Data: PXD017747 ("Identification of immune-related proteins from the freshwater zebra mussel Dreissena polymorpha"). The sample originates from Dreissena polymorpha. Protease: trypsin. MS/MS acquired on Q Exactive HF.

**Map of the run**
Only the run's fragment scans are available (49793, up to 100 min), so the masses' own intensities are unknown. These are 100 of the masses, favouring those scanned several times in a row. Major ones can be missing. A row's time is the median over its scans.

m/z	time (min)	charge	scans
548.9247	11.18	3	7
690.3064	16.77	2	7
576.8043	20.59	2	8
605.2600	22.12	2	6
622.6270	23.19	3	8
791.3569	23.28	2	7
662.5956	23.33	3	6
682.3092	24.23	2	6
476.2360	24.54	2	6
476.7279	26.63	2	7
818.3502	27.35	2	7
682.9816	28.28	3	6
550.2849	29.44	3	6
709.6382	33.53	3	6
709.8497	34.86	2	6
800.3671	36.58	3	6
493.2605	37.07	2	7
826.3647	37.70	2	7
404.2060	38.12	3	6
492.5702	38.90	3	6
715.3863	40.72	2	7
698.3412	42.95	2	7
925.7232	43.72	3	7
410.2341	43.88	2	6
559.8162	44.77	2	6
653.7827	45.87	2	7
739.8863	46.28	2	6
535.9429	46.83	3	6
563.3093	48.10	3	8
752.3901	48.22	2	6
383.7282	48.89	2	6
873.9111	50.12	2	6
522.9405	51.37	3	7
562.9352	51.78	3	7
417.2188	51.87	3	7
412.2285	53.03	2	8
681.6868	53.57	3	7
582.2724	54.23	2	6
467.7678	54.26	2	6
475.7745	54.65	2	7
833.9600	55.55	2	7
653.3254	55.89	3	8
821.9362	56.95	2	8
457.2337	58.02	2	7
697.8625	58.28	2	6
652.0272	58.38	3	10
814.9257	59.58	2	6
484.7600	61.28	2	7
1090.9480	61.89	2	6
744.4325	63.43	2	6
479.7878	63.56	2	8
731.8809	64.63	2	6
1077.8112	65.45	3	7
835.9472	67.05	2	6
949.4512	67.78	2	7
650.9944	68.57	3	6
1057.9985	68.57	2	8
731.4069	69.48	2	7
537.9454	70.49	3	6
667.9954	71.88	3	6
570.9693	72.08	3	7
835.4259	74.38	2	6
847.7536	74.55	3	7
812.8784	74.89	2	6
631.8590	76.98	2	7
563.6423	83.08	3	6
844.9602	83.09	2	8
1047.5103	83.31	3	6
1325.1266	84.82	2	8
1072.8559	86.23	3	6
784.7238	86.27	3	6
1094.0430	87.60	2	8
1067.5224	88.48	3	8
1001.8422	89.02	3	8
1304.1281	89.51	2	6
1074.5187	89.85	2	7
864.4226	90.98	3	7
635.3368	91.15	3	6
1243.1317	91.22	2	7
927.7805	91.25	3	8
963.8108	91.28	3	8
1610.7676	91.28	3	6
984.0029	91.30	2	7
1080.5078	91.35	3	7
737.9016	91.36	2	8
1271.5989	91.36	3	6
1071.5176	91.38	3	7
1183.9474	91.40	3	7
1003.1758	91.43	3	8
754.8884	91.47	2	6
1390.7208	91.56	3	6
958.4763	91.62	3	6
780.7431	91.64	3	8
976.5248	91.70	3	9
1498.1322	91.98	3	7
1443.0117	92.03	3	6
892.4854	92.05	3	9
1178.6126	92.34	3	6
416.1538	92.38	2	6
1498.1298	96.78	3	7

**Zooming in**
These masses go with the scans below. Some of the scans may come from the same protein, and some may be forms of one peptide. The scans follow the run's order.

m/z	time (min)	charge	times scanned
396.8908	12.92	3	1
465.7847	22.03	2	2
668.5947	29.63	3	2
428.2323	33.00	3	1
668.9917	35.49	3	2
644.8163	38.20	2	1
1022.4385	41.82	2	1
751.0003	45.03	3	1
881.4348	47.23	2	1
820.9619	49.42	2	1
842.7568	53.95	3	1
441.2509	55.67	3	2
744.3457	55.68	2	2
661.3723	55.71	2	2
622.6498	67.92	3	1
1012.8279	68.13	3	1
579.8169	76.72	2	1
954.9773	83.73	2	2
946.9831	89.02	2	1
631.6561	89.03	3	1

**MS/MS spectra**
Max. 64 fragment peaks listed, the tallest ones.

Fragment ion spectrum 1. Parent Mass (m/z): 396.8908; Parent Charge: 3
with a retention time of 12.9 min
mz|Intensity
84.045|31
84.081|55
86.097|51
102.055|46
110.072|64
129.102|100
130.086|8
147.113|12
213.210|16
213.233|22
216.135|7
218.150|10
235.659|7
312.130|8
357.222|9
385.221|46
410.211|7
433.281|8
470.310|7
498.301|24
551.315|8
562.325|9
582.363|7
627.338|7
Call: LRDIEESKAK (prob. 95%)
Protein: Tropomyosin (DPMN_114642, A0A9D4QRY0)
Peak identities: y1-H2O at 129.102, Imm-K-NH3 at 84.081, Imm-L/I at 86.097, b3 at 385.221, Imm-E at 102.055, Imm-E-H2O at 84.045, b4 at 498.301, y1 at 147.113, y2 at 218.150, y5 at 562.325, a3 at 357.222, y1-NH3 at 130.086, y4 at 433.281, b5 at 627.338, a4 at 470.310

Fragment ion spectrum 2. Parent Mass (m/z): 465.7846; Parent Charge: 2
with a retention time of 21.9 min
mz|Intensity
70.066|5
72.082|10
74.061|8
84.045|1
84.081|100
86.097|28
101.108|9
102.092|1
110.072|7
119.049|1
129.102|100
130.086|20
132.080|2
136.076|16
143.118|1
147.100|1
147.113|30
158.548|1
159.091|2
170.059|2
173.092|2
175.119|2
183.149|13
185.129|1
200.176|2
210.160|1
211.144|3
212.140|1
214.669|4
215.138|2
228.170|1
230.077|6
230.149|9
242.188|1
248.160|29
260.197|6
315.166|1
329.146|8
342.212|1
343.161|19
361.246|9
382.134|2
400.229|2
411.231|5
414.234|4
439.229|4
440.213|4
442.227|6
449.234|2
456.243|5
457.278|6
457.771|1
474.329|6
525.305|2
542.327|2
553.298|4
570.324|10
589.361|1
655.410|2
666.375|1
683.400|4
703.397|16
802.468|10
Call: KVNSLEIK (prob. 90%)
Protein: Uncharacterized protein (DPMN_150316, A0A9D4J387)
Peak identities: Imm-K-NH3 at 84.081, y1-H2O at 129.102, y1 at 147.113, Imm-L/I at 86.097, y1-NH3 at 130.086, y6 at 703.397, y7 at 802.468, Imm-V at 72.082, a1 at 101.108, y2 at 260.197, b4-H2O at 411.231, int. VNSL at 414.234, b2-NH3 at 211.144, b5 at 542.327, b5-NH3 at 525.305, a2 at 200.176, b2-H2O at 210.160, int. NSL at 315.166, b2 at 228.170, Imm-E-H2O at 84.045, y5 at 589.361, b3 at 342.212, y2-H2O at 242.188

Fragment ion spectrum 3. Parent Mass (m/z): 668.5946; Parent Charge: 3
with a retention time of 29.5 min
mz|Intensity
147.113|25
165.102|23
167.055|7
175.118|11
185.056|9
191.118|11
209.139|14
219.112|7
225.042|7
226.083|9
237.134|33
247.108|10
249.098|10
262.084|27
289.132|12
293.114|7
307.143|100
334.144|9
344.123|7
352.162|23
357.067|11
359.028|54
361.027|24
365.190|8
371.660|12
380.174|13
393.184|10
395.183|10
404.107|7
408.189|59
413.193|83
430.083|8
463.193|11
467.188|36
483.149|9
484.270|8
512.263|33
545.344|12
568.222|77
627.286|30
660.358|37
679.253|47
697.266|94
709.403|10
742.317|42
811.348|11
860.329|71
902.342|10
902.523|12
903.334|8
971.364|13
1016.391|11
Call: FQHVDDC[Carbamidomethyl]NQYEC[Carbamidomethyl]TC[Carbamidomethyl]K (prob. 99%)
Protein: Uncharacterized protein (DPMN_031324, A0A9D4RH80)
Peak identities: y2 at 307.143, y5 at 697.266, b3 at 413.193, y4 at 568.222, y6 at 860.329, y3 at 408.189, y5-H2O at 679.253, b6 at 742.317, int. HVDD at 467.188, int. HV at 237.134, b4 at 512.263, b5 at 627.286, int. C[Carbamidomethyl]T at 262.084, y1 at 147.113, int. HVD at 352.162, int. HV-CO at 209.139, y7-NH3 at 971.364, b6++ at 371.660, y2-H2O at 289.132, b8 at 1016.391, b3-H2O at 395.183, b7 at 902.342, a4 at 484.270, int. YE at 293.114

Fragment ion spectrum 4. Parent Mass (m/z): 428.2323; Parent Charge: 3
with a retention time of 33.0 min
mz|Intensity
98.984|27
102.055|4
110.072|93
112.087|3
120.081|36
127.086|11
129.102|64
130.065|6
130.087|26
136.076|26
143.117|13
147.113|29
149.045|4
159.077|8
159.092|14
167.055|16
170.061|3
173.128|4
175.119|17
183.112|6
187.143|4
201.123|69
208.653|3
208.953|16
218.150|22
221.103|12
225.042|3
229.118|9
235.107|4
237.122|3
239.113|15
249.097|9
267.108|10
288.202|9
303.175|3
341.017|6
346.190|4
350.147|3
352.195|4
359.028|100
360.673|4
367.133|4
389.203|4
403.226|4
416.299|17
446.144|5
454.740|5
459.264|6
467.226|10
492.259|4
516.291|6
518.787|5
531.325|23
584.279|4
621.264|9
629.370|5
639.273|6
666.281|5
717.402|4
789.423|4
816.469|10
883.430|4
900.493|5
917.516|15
Call: HTLDDGLDIRK (prob. 80%)
Protein: TATA-binding protein interacting (TIP20) domain-containing protein (DPMN_021261, A0A9D4SBN0), if the peptide is right
Peak identities: Imm-H at 110.072, y1-H2O at 129.102, y1 at 147.113, y1-NH3 at 130.087, y4 at 531.325, y3 at 416.299, b2 at 239.113, b2-H2O at 221.103, b4 at 467.226, b6-H2O at 621.264, b6 at 639.273, b3 at 352.195, y3++ at 208.653, Imm-R-NH3 at 112.087

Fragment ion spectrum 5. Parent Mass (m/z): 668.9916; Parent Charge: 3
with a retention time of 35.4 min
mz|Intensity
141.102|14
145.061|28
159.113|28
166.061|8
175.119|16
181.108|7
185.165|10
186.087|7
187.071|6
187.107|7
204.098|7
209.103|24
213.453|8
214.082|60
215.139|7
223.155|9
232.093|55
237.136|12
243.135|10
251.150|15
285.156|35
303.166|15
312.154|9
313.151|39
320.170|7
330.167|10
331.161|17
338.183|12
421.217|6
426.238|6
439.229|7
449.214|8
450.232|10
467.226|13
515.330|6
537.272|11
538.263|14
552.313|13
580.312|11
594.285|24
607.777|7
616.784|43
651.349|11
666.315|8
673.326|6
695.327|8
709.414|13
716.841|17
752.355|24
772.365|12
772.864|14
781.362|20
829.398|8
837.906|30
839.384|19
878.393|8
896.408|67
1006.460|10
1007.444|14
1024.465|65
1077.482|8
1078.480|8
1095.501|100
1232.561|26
Call: no peptide assigned

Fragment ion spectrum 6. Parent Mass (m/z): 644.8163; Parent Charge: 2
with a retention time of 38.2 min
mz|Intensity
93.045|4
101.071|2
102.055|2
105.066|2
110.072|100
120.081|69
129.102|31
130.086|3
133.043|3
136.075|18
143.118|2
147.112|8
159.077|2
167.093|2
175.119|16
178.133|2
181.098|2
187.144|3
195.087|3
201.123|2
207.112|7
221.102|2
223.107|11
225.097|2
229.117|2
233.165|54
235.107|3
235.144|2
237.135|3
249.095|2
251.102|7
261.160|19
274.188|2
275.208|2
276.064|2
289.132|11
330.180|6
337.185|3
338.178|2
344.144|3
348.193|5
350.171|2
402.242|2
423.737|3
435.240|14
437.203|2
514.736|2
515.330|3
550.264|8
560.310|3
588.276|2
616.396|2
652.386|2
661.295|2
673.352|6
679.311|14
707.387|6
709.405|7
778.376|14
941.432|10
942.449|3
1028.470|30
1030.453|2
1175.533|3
Call: LFSYVEDC[Carbamidomethyl]KK (prob. 99%)
Protein: Uncharacterized protein (DPMN_031324, A0A9D4RH80)
Peak identities: Imm-F at 120.081, a2 at 233.165, y1-H2O at 129.102, y8 at 1028.470, b2 at 261.160, Imm-Y at 136.075, y6 at 778.376, y3 at 435.240, y5 at 679.311, int. C[Carbamidomethyl]K at 289.132, int. SY-CO at 223.107, y7 at 941.432, y4 at 550.264, y1 at 147.112, int. SY at 251.102, int. FS-CO at 207.112, b3-H2O at 330.180, b3 at 348.193, y1-NH3 at 130.086, Imm-C(cam) at 133.043, int. FS at 235.107, int. VED at 344.144, y9 at 1175.533, y2 at 275.208, y5-H2O at 661.295, int. VE-CO at 201.123, int. VE at 229.117, int. DC[Carbamidomethyl] at 276.064, y9++ at 588.276, int. SYV at 350.171, y8++ at 514.736, Imm-E at 102.055

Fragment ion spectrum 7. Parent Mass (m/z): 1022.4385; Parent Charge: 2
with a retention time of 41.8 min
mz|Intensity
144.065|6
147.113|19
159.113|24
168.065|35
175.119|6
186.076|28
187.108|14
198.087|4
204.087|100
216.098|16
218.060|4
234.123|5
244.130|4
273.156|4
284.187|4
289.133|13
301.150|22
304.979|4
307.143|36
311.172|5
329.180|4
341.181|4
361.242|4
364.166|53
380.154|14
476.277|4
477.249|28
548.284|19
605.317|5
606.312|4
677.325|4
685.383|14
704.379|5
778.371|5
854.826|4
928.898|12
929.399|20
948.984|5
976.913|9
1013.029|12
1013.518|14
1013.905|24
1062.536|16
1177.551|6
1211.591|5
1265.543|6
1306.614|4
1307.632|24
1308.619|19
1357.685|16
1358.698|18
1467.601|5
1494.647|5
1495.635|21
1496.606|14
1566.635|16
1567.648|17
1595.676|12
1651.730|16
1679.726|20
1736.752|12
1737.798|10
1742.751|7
Call: SVNFC[Carbamidomethyl]EEDRQTEALGC[Carbamidomethyl]K picked at isotope +1 (prob. 90%)
Protein: Uncharacterized protein (DPMN_031324, A0A9D4RH80)
Peak identities: y3 at 364.166, y2 at 307.143, y4 at 477.249, a2 at 159.113, b3 at 301.150, b12 at 1495.635, y15++ 13C at 929.399, b14 at 1679.726, y1 at 147.113, y5 at 548.284, b13 13C at 1567.648, b13 at 1566.635, a14 at 1651.730, y9 at 1062.536, b2 at 187.108, y2-H2O at 289.133, b15 at 1736.752, y15++ at 928.898, y13 at 1595.676, y14 at 1742.751, y10 at 1177.551, b10 at 1265.543, y7 at 778.371, y11 at 1306.614, a3 at 273.156, int. GC[Carbamidomethyl] at 218.060, y6 at 677.325

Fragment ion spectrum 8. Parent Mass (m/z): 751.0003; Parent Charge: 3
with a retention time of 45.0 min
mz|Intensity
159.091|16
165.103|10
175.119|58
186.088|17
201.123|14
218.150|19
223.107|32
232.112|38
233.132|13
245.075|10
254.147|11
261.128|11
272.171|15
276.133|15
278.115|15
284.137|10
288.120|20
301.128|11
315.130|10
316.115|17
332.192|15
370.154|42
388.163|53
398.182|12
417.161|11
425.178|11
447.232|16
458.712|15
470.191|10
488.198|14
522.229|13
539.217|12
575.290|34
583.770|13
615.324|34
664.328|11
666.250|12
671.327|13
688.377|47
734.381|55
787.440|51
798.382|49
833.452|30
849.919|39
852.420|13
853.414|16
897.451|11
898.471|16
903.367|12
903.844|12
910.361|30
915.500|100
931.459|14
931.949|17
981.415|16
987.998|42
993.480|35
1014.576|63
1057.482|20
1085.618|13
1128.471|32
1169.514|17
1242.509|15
Call: unknown
Seems to contain ions of: TADEAVQVIQSGQR, charge 2, m/z 751.39; its peaks: y1 at 175.119, b3 at 288.120, b4 at 417.161, y4 at 447.232, b5 at 488.198, y5 at 575.290, y6 at 688.377, y7 at 787.440, y8 at 915.500, y9 at 1014.576

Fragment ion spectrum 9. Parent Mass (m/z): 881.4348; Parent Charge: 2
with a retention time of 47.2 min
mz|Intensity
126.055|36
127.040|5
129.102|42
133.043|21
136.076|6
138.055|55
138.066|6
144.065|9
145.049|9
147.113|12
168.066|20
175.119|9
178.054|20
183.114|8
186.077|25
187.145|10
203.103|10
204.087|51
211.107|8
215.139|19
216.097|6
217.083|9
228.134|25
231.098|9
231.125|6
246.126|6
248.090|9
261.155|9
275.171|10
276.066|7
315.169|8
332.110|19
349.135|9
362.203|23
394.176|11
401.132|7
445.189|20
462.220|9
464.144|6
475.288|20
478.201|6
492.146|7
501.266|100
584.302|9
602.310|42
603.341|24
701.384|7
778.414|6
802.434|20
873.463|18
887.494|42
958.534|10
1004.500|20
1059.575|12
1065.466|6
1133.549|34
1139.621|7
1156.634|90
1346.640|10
Call: LNSTNVEMATVTPEQK (prob. 99%)
Protein: Proteasome subunit alpha type (DPMN_004024, A0A9D4RSL6)
Peak identities: y4 at 501.266, y1-H2O at 129.102, y5 at 602.310, y10 at 1133.549, b2 at 228.134, y7 at 802.434, y9 at 1004.500, y8 at 873.463, y1 at 147.113, y2 at 275.171, y12 at 1346.640, y5-H2O at 584.302, b2-NH3 at 211.107, b3 at 315.169, y6 at 701.384
Probably co-isolated: ITDDC[Carbamidomethyl]PTAGNIQLTNK, charge 2, m/z 880.93; its peaks: b2 at 215.139, y2 at 261.155, y3 at 362.203, b4 at 445.189, y4 at 475.288, y8 at 887.494, y9 at 958.534, y10 at 1059.575, y11 at 1156.634

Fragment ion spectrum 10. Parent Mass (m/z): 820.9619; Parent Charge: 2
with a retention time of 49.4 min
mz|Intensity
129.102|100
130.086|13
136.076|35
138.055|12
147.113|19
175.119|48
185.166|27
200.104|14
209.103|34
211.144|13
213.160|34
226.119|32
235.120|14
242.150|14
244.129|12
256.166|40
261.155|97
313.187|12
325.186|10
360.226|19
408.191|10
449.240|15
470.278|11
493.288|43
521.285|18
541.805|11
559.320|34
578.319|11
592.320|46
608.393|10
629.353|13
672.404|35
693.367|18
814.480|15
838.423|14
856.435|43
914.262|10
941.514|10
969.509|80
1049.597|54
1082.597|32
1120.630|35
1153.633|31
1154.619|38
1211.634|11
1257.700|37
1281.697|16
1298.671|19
Call: AAIQHATYIIAQVNK (prob. 99%)
Protein: Acetyl-CoA hydrolase (DPMN_118906, A0A9D4JRH9)
Peak identities: y1-H2O at 129.102, y2 at 261.155, b9 at 969.509, y9 at 1049.597, b6 at 592.320, b8 at 856.435, a5 at 493.288, b3 at 256.166, y11 at 1257.700, Imm-Y at 136.076, y6 at 672.404, y10 at 1120.630, int. HA at 209.103, y5 at 559.320, b10 at 1082.597, b11 at 1153.633, y1 at 147.113, y3 at 360.226, b5 at 521.285, b7 at 693.367, b12 at 1281.697, int. ATYI at 449.240, b8-H2O at 838.423, int. AQ at 200.104, int. IQ at 242.150, y11++ at 629.353, y1-NH3 at 130.086, y2-NH3 at 244.129, int. AIQ at 313.187, b10++ at 541.805

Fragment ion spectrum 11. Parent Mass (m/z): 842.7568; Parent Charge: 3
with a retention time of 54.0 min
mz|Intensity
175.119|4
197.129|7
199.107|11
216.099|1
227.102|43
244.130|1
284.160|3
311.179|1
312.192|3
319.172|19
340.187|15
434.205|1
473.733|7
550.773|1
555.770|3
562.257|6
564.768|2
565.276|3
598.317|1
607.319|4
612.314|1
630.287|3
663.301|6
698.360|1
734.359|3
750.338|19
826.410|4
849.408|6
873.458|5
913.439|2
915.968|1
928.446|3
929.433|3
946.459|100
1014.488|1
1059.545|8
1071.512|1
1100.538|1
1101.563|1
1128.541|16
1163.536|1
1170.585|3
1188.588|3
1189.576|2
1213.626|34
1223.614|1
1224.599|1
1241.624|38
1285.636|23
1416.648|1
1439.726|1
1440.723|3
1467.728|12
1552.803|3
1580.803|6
Call: AGSGSGGRPVSTGGLPEIPVSTGADSGR (prob. 99%)
Protein: Uncharacterized protein (DPMN_031324, A0A9D4RH80)
Peak identities: y10 at 946.459, int. PE at 227.102, b15 at 1241.624, a15 at 1213.626, y13 at 1285.636, y3 at 319.172, y8 at 750.338, b14 at 1128.541, int. LPE at 340.187, b17 at 1467.728, int. PE-CO at 199.107, y11 at 1059.545, y10++ at 473.733, int. PV at 197.129, y9 at 849.408, y6 at 562.257, b18 at 1580.803, y7 at 663.301, y1 at 175.119, b10 at 826.410, y10-NH3 at 929.433, y12-H2O at 1170.585, int. PVS at 284.160, y10-H2O at 928.446, b14-H2O++ at 555.770, a18 at 1552.803, y12 at 1188.588, b17++ at 734.359, b8 at 630.287, b14++ at 564.768, b11 at 913.439, a17 at 1439.726, b3 at 216.099, a14 at 1100.538, b12 at 1014.488, y4 at 434.205, b15-NH3 at 1224.599, b15-H2O at 1223.614, b13 at 1071.512, b15-H2O++ at 612.314

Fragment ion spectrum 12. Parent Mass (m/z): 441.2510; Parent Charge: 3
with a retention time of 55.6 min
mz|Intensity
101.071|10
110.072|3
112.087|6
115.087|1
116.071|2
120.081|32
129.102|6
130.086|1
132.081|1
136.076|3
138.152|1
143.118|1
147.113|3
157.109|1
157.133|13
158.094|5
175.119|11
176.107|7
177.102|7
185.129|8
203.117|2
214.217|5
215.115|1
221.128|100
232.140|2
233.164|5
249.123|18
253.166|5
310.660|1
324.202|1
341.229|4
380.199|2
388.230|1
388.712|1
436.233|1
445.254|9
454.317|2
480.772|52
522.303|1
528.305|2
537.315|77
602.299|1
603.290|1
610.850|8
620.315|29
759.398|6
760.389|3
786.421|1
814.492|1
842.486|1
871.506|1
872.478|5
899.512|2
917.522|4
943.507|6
Call: TFIAIRPSGFGR (prob. 99%)
Protein: Uncharacterized protein (DPMN_031324, A0A9D4RH80)
Peak identities: a2 at 221.128, y10++ at 537.315, y9++ at 480.772, Imm-F at 120.081, y6 at 620.315, b2 at 249.123, int. IA-CO at 157.133, y1 at 175.119, y8++ at 445.254, int. IA at 185.129, y11++ at 610.850, y9-NH3 at 943.507, y7-NH3 at 759.398, Imm-R-NH3 at 112.087, y1-NH3 at 158.094, y8-NH3 at 872.478, int. AIR at 341.229, y10-H2O++ at 528.305, int. IAIR at 454.317, y7-NH3++ at 380.199, y2 at 232.140, y6-NH3 at 603.290, y4 at 436.233, y1-H2O at 157.109, y6++ at 310.660, y6-H2O at 602.299, y7++ at 388.712, y2-NH3 at 215.115

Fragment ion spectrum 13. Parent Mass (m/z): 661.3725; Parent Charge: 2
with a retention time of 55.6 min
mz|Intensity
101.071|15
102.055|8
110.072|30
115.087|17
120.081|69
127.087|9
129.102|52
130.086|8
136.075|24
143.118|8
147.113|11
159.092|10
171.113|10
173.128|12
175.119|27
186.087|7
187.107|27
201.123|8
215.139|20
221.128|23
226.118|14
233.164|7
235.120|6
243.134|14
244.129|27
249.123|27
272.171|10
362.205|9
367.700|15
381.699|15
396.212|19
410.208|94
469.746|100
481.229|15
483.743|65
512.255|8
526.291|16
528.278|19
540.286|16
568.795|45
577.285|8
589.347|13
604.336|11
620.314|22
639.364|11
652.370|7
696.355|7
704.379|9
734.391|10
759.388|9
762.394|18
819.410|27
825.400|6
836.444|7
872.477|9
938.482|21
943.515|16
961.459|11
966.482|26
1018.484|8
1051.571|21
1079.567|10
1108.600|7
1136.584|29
Same neutral mass as scan 12, in a different charge state and at about the same time. The peaks in common include scan 12's b2, y1 and y6.
Call: TFIAIRPSGFGR (prob. 90%)
Protein: Uncharacterized protein (DPMN_031324, A0A9D4RH80)
Peak identities: Imm-F at 120.081, b2 at 249.123, y1 at 175.119, a2 at 221.128, y6 at 620.314, y9-NH3 at 943.515, b3 at 362.205, y8-NH3 at 872.477, y7-NH3 at 759.388, precursor-H2O++ at 652.370

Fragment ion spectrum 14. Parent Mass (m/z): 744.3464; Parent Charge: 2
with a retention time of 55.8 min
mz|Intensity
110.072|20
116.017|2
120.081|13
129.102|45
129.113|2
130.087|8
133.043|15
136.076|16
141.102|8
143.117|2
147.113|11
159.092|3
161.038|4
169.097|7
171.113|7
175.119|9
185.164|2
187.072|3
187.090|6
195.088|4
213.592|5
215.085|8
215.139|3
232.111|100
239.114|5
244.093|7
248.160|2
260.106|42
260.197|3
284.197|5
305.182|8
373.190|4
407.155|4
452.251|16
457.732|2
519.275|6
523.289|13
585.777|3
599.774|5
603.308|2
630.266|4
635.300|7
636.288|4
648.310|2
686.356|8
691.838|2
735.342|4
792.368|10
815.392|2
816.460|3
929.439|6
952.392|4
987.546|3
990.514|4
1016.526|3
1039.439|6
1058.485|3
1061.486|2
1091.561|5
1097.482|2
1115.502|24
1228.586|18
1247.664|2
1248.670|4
Call: C[Carbamidomethyl]VIGENEYAFGTK (prob. 99%)
Protein: Uncharacterized protein (DPMN_031324, A0A9D4RH80)
Peak identities: a2 at 232.111, y1-H2O at 129.102, b2 at 260.106, y10 at 1115.502, y11 at 1228.586, y4 at 452.251, Imm-Y at 136.076, a1 at 133.043, Imm-F at 120.081, y5 at 523.289, y1 at 147.113, y3 at 305.182, y6 at 686.356, y1-NH3 at 130.087, int. IG at 171.113, int. EN at 244.093, y8 at 929.439, precursor-H2O++ at 735.342, int. NEY at 407.155, b3 at 373.190, y9 at 1058.485, int. GE at 187.072, int. IG-CO at 143.117, y10-H2O at 1097.482, y2 at 248.160, y7 at 815.392

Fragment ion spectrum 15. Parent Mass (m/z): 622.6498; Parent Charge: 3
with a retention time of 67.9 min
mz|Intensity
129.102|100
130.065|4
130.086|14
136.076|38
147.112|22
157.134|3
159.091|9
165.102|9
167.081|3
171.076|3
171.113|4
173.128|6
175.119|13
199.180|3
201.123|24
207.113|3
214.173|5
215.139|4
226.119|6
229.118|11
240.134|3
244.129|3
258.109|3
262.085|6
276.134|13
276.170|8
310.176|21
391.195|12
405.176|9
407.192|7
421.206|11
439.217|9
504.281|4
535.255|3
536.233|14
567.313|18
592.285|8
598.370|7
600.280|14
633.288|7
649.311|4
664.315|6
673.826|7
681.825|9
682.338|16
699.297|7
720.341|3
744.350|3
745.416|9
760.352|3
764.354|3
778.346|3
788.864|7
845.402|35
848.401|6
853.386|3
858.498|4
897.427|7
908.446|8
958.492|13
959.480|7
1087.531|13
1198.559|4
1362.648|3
Call: FKDIFQEIYDKEYK (prob. 99%)
Protein: Isocitrate dehydrogenase [NADP] (DPMN_100112, A0A9D4R7W7)
Peak identities: y1-H2O at 129.102, Imm-Y at 136.076, y6 at 845.402, int. DI-CO at 201.123, y1 at 147.112, y2 at 310.176, y4 at 567.313, y5 at 682.338, y1-NH3 at 130.086, int. YDKE at 536.233, y7 at 958.492, y8 at 1087.531, int. FQ at 276.134, b3 at 391.195, int. DI at 229.118, y3-H2O at 421.206, y3 at 439.217, int. FQE at 405.176, y10++ at 681.825, b2 at 276.170, b7 at 908.446, int. YDK at 407.192, b4 at 504.281, y9-NH3 at 1198.559, b4-NH3++ at 244.129, int. QE at 258.109, y10 at 1362.648

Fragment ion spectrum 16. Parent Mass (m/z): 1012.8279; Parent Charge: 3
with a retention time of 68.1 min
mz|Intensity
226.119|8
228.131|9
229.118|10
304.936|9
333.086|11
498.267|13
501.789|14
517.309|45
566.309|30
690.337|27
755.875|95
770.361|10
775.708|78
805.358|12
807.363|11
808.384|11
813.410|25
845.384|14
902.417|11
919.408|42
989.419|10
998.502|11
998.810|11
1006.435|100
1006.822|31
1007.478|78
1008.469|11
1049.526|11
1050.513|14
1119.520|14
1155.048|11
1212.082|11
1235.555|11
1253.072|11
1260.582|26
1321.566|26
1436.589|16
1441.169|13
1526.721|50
Call: ALQNAVDQASQREDSYEETIRDLTQR (prob. 60%)
Protein: Tropomyosin (DPMN_114642, A0A9D4QRY0), if the peptide is right
Peak identities: y12++ at 755.875, b14 at 1526.721, y4 at 517.309, precursor-H2O+++ at 1006.822, y9++ at 566.309, b22++ at 1260.582, y8++ at 501.789, b5 at 498.267

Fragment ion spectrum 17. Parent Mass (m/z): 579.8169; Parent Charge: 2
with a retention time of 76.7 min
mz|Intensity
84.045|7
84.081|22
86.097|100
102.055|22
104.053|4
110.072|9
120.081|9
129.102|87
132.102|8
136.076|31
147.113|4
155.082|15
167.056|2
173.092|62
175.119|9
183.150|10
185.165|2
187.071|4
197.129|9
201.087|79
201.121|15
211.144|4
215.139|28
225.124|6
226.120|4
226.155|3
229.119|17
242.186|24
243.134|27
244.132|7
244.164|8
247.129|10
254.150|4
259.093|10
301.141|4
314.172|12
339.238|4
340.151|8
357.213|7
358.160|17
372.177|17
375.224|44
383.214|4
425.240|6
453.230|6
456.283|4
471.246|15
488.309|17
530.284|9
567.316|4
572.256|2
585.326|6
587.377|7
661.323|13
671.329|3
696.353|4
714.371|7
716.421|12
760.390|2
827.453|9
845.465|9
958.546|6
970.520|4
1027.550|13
Call: AELEEVIKDI (prob. 99%)
Protein: Proteasome subunit alpha type (DPMN_004024, A0A9D4RSL6)
Peak identities: Imm-L/I at 86.097, b2 at 201.087, a2 at 173.092, y3 at 375.224, int. EL-CO at 215.139, int. EL at 243.134, int. IK at 242.186, Imm-K-NH3 at 84.081, Imm-E at 102.055, int. ELE at 372.177, int. EEV at 358.160, y2-H2O at 229.119, y4 at 488.309, int. LEEV at 471.246, y6 at 716.421, b3 at 314.172, int. EE at 259.093, y2 at 247.129, y7 at 845.465, y7-H2O at 827.453, int. EEV-H2O at 340.151, y1 at 132.102, y3-H2O at 357.213, Imm-E-H2O at 84.045, y5 at 587.377, y8 at 958.546, int. EL-H2O at 225.124, int. VIKD at 456.283, b6 at 671.329, b5 at 572.256

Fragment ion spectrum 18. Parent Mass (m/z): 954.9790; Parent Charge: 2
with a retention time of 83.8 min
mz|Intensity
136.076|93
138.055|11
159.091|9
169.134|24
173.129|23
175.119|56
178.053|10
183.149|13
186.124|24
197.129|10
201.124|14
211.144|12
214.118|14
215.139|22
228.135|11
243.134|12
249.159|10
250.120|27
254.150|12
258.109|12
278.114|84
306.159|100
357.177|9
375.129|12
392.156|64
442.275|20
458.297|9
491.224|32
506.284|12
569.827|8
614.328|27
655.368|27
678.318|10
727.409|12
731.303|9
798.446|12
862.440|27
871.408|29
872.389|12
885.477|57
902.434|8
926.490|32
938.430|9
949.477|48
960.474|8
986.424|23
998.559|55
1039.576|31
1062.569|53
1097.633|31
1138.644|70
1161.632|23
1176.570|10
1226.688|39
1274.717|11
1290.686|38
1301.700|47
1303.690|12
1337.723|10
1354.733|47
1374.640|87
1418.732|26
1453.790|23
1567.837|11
Call: NYNVQEVLSALGDM[Oxidation]AIR (prob. 99%)
Protein: Uncharacterized protein (DPMN_001002, A0A9D4MJ36)
Peak identities: Imm-Y at 136.076, b2 at 278.114, b3 at 392.156, y9-CH4SO at 885.477, y1 at 175.119, y10-CH4SO at 998.559, y10 at 1062.569, y9 at 949.477, y13-CH4SO at 1354.733, y12 at 1290.686, b4 at 491.224, y11-CH4SO at 1097.633, y8 at 862.440, a2 at 250.120, y6-CH4SO at 614.328, y13 at 1418.732, y11 at 1161.632, y4-CH4SO at 442.275, y7-CH4SO at 727.409, b3-NH3 at 375.129, y4 at 506.284, y8-CH4SO at 798.446, y15-CH4SO at 1567.837, y6 at 678.318, int. VQE at 357.177, b6-NH3 at 731.303, b8 at 960.474

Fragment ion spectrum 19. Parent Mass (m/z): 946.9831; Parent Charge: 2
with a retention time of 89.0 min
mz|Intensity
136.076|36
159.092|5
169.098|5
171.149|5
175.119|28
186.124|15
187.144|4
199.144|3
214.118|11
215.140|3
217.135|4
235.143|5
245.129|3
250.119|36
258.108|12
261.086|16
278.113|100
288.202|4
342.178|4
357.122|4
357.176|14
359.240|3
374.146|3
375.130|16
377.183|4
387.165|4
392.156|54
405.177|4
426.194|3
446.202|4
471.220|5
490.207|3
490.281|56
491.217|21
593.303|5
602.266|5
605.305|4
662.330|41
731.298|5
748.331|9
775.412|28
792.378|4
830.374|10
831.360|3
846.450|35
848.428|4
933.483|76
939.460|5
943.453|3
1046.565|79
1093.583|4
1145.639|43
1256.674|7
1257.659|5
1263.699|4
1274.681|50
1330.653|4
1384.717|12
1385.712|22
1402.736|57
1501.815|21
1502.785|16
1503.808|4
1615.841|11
Against scan 18, this peptide measures about 15.99 Da lighter. Shared peaks include that scan's b2, b3 and y1. Shifted by that mass: scan 18's y4 to 490.281, y6 to 662.330, y8 to 846.450, y9 to 933.483, y10 to 1046.565.
Call: NYNVQEVLSALGDMAIR (prob. 99%)
Protein: Uncharacterized protein (DPMN_001002, A0A9D4MJ36)
Peak identities: b2 at 278.113, y10 at 1046.565, y9 at 933.483, y13 at 1402.736, y4 at 490.281, b3 at 392.156, y12 at 1274.681, y11 at 1145.639, y6 at 662.330, a2 at 250.119, Imm-Y at 136.076, y8 at 846.450, y1 at 175.119, y7 at 775.412, y13-NH3 at 1385.712, y14 at 1501.815, b3-NH3 at 375.130, b2-NH3 at 261.086, int. NV-CO at 186.124, int. VQE at 357.176, y13-H2O at 1384.717, int. QE at 258.108, y15 at 1615.841, int. NV at 214.118, b7-NH3 at 830.374, b6 at 748.331, y12-H2O at 1256.674, y12-NH3 at 1257.659, b6-NH3 at 731.298, int. NVQE at 471.220, int. NVQ at 342.178, int. YNV at 377.183, y5 at 605.305, y2 at 288.202, b3-H2O at 374.146, y3 at 359.240, b8-NH3 at 943.453

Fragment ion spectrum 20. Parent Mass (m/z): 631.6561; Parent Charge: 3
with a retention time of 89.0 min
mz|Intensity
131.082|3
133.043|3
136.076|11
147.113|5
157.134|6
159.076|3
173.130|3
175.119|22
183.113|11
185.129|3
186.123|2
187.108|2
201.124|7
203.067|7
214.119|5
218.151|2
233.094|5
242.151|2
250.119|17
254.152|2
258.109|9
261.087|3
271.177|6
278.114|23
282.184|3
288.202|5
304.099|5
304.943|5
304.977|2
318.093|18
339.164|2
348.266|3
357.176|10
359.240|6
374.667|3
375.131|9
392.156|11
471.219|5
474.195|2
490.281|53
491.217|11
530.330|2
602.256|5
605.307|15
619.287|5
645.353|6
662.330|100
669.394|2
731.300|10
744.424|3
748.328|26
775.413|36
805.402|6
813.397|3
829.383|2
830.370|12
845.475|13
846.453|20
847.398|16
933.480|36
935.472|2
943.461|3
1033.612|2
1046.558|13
Same neutral mass as scan 19, at another charge and at about the same time. The peaks in common include scan 19's y3, y4, y5, y6, y7, y8, y9 and y10.
Call: NYNVQEVLSALGDMAIR (prob. 99%)
Protein: Uncharacterized protein (DPMN_001002, A0A9D4MJ36)
Peak identities: y6 at 662.330, y4 at 490.281, y9 at 933.480, y7 at 775.413, b6 at 748.328, b2 at 278.114, y1 at 175.119, y8 at 846.453, a2 at 250.119, b7 at 847.398, y5 at 605.307, y10 at 1046.558, b7-NH3 at 830.370, b4 at 491.217, int. LS-H2O at 183.113, Imm-Y at 136.076, b3 at 392.156, int. VQE at 357.176, b6-NH3 at 731.300, int. QE at 258.109, b3-NH3 at 375.131, int. LS at 201.124, y2-NH3 at 271.177, int. AL-CO at 157.134, y3 at 359.240, int. NVQE at 471.219, b5 at 619.287, b5-NH3 at 602.256, y2 at 288.202, int. NV at 214.119, int. GDM at 304.099, int. AL at 185.129, int. SA-CO at 131.082, b2-NH3 at 261.087, int. LS-CO at 173.130, int. SA at 159.076, b8-NH3 at 943.461, int. VQE-H2O at 339.164, b4-NH3 at 474.195, b7-H2O at 829.383, int. NV-CO at 186.123, int. ALG at 242.151

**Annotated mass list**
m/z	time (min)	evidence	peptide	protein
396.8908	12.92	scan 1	LRDIEESKAK	Tropomyosin (A0A9D4QRY0)
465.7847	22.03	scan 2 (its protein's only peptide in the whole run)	KVNSLEIK	Uncharacterized protein (A0A9D4J387) (rests on one peptide)
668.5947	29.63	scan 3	FQHVDDC[Carbamidomethyl]NQYEC[Carbamidomethyl]TC[Carbamidomethyl]K	Uncharacterized protein (A0A9D4RH80)
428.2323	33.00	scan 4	HTLDDGLDIRK (uncertain)	TATA-binding protein interacting (TIP20) domain-containing protein (A0A9D4SBN0), if the peptide is right
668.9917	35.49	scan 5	unassigned	-
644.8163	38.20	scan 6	LFSYVEDC[Carbamidomethyl]KK	Uncharacterized protein (A0A9D4RH80)
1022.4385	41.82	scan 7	SVNFC[Carbamidomethyl]EEDRQTEALGC[Carbamidomethyl]K picked at isotope +1	Uncharacterized protein (A0A9D4RH80)
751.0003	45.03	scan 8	unassigned	-
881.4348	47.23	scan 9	LNSTNVEMATVTPEQK	Proteasome subunit alpha type (A0A9D4RSL6)
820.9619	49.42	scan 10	AAIQHATYIIAQVNK	Acetyl-CoA hydrolase (A0A9D4JRH9)
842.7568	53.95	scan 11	AGSGSGGRPVSTGGLPEIPVSTGADSGR	Uncharacterized protein (A0A9D4RH80)
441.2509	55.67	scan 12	TFIAIRPSGFGR	Uncharacterized protein (A0A9D4RH80)
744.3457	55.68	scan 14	C[Carbamidomethyl]VIGENEYAFGTK	Uncharacterized protein (A0A9D4RH80)
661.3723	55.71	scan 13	TFIAIRPSGFGR	Uncharacterized protein (A0A9D4RH80)
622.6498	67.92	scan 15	FKDIFQEIYDKEYK	Isocitrate dehydrogenase [NADP] (A0A9D4R7W7)
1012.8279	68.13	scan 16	ALQNAVDQASQREDSYEETIRDLTQR (uncertain)	Tropomyosin (A0A9D4QRY0), if the peptide is right
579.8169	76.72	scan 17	AELEEVIKDI	Proteasome subunit alpha type (A0A9D4RSL6)
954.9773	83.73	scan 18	NYNVQEVLSALGDM[Oxidation]AIR	Uncharacterized protein (A0A9D4MJ36)
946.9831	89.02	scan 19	NYNVQEVLSALGDMAIR	Uncharacterized protein (A0A9D4MJ36)
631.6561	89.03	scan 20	NYNVQEVLSALGDMAIR	Uncharacterized protein (A0A9D4MJ36)

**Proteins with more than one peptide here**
- Scans 3, 6, 7, 11, 12, 13 and 14: 6 peptides of Uncharacterized protein (DPMN_031324, A0A9D4RH80). These scans cover residues 2780-2807, 2825-2864, 3010-3026 and 3036-3045 of its 3067 residues.
- Scans 9 and 17: 2 peptides of Proteasome subunit alpha type (DPMN_004024, A0A9D4RSL6). These scans cover residues 210-225 and 232-241 of its 241 residues.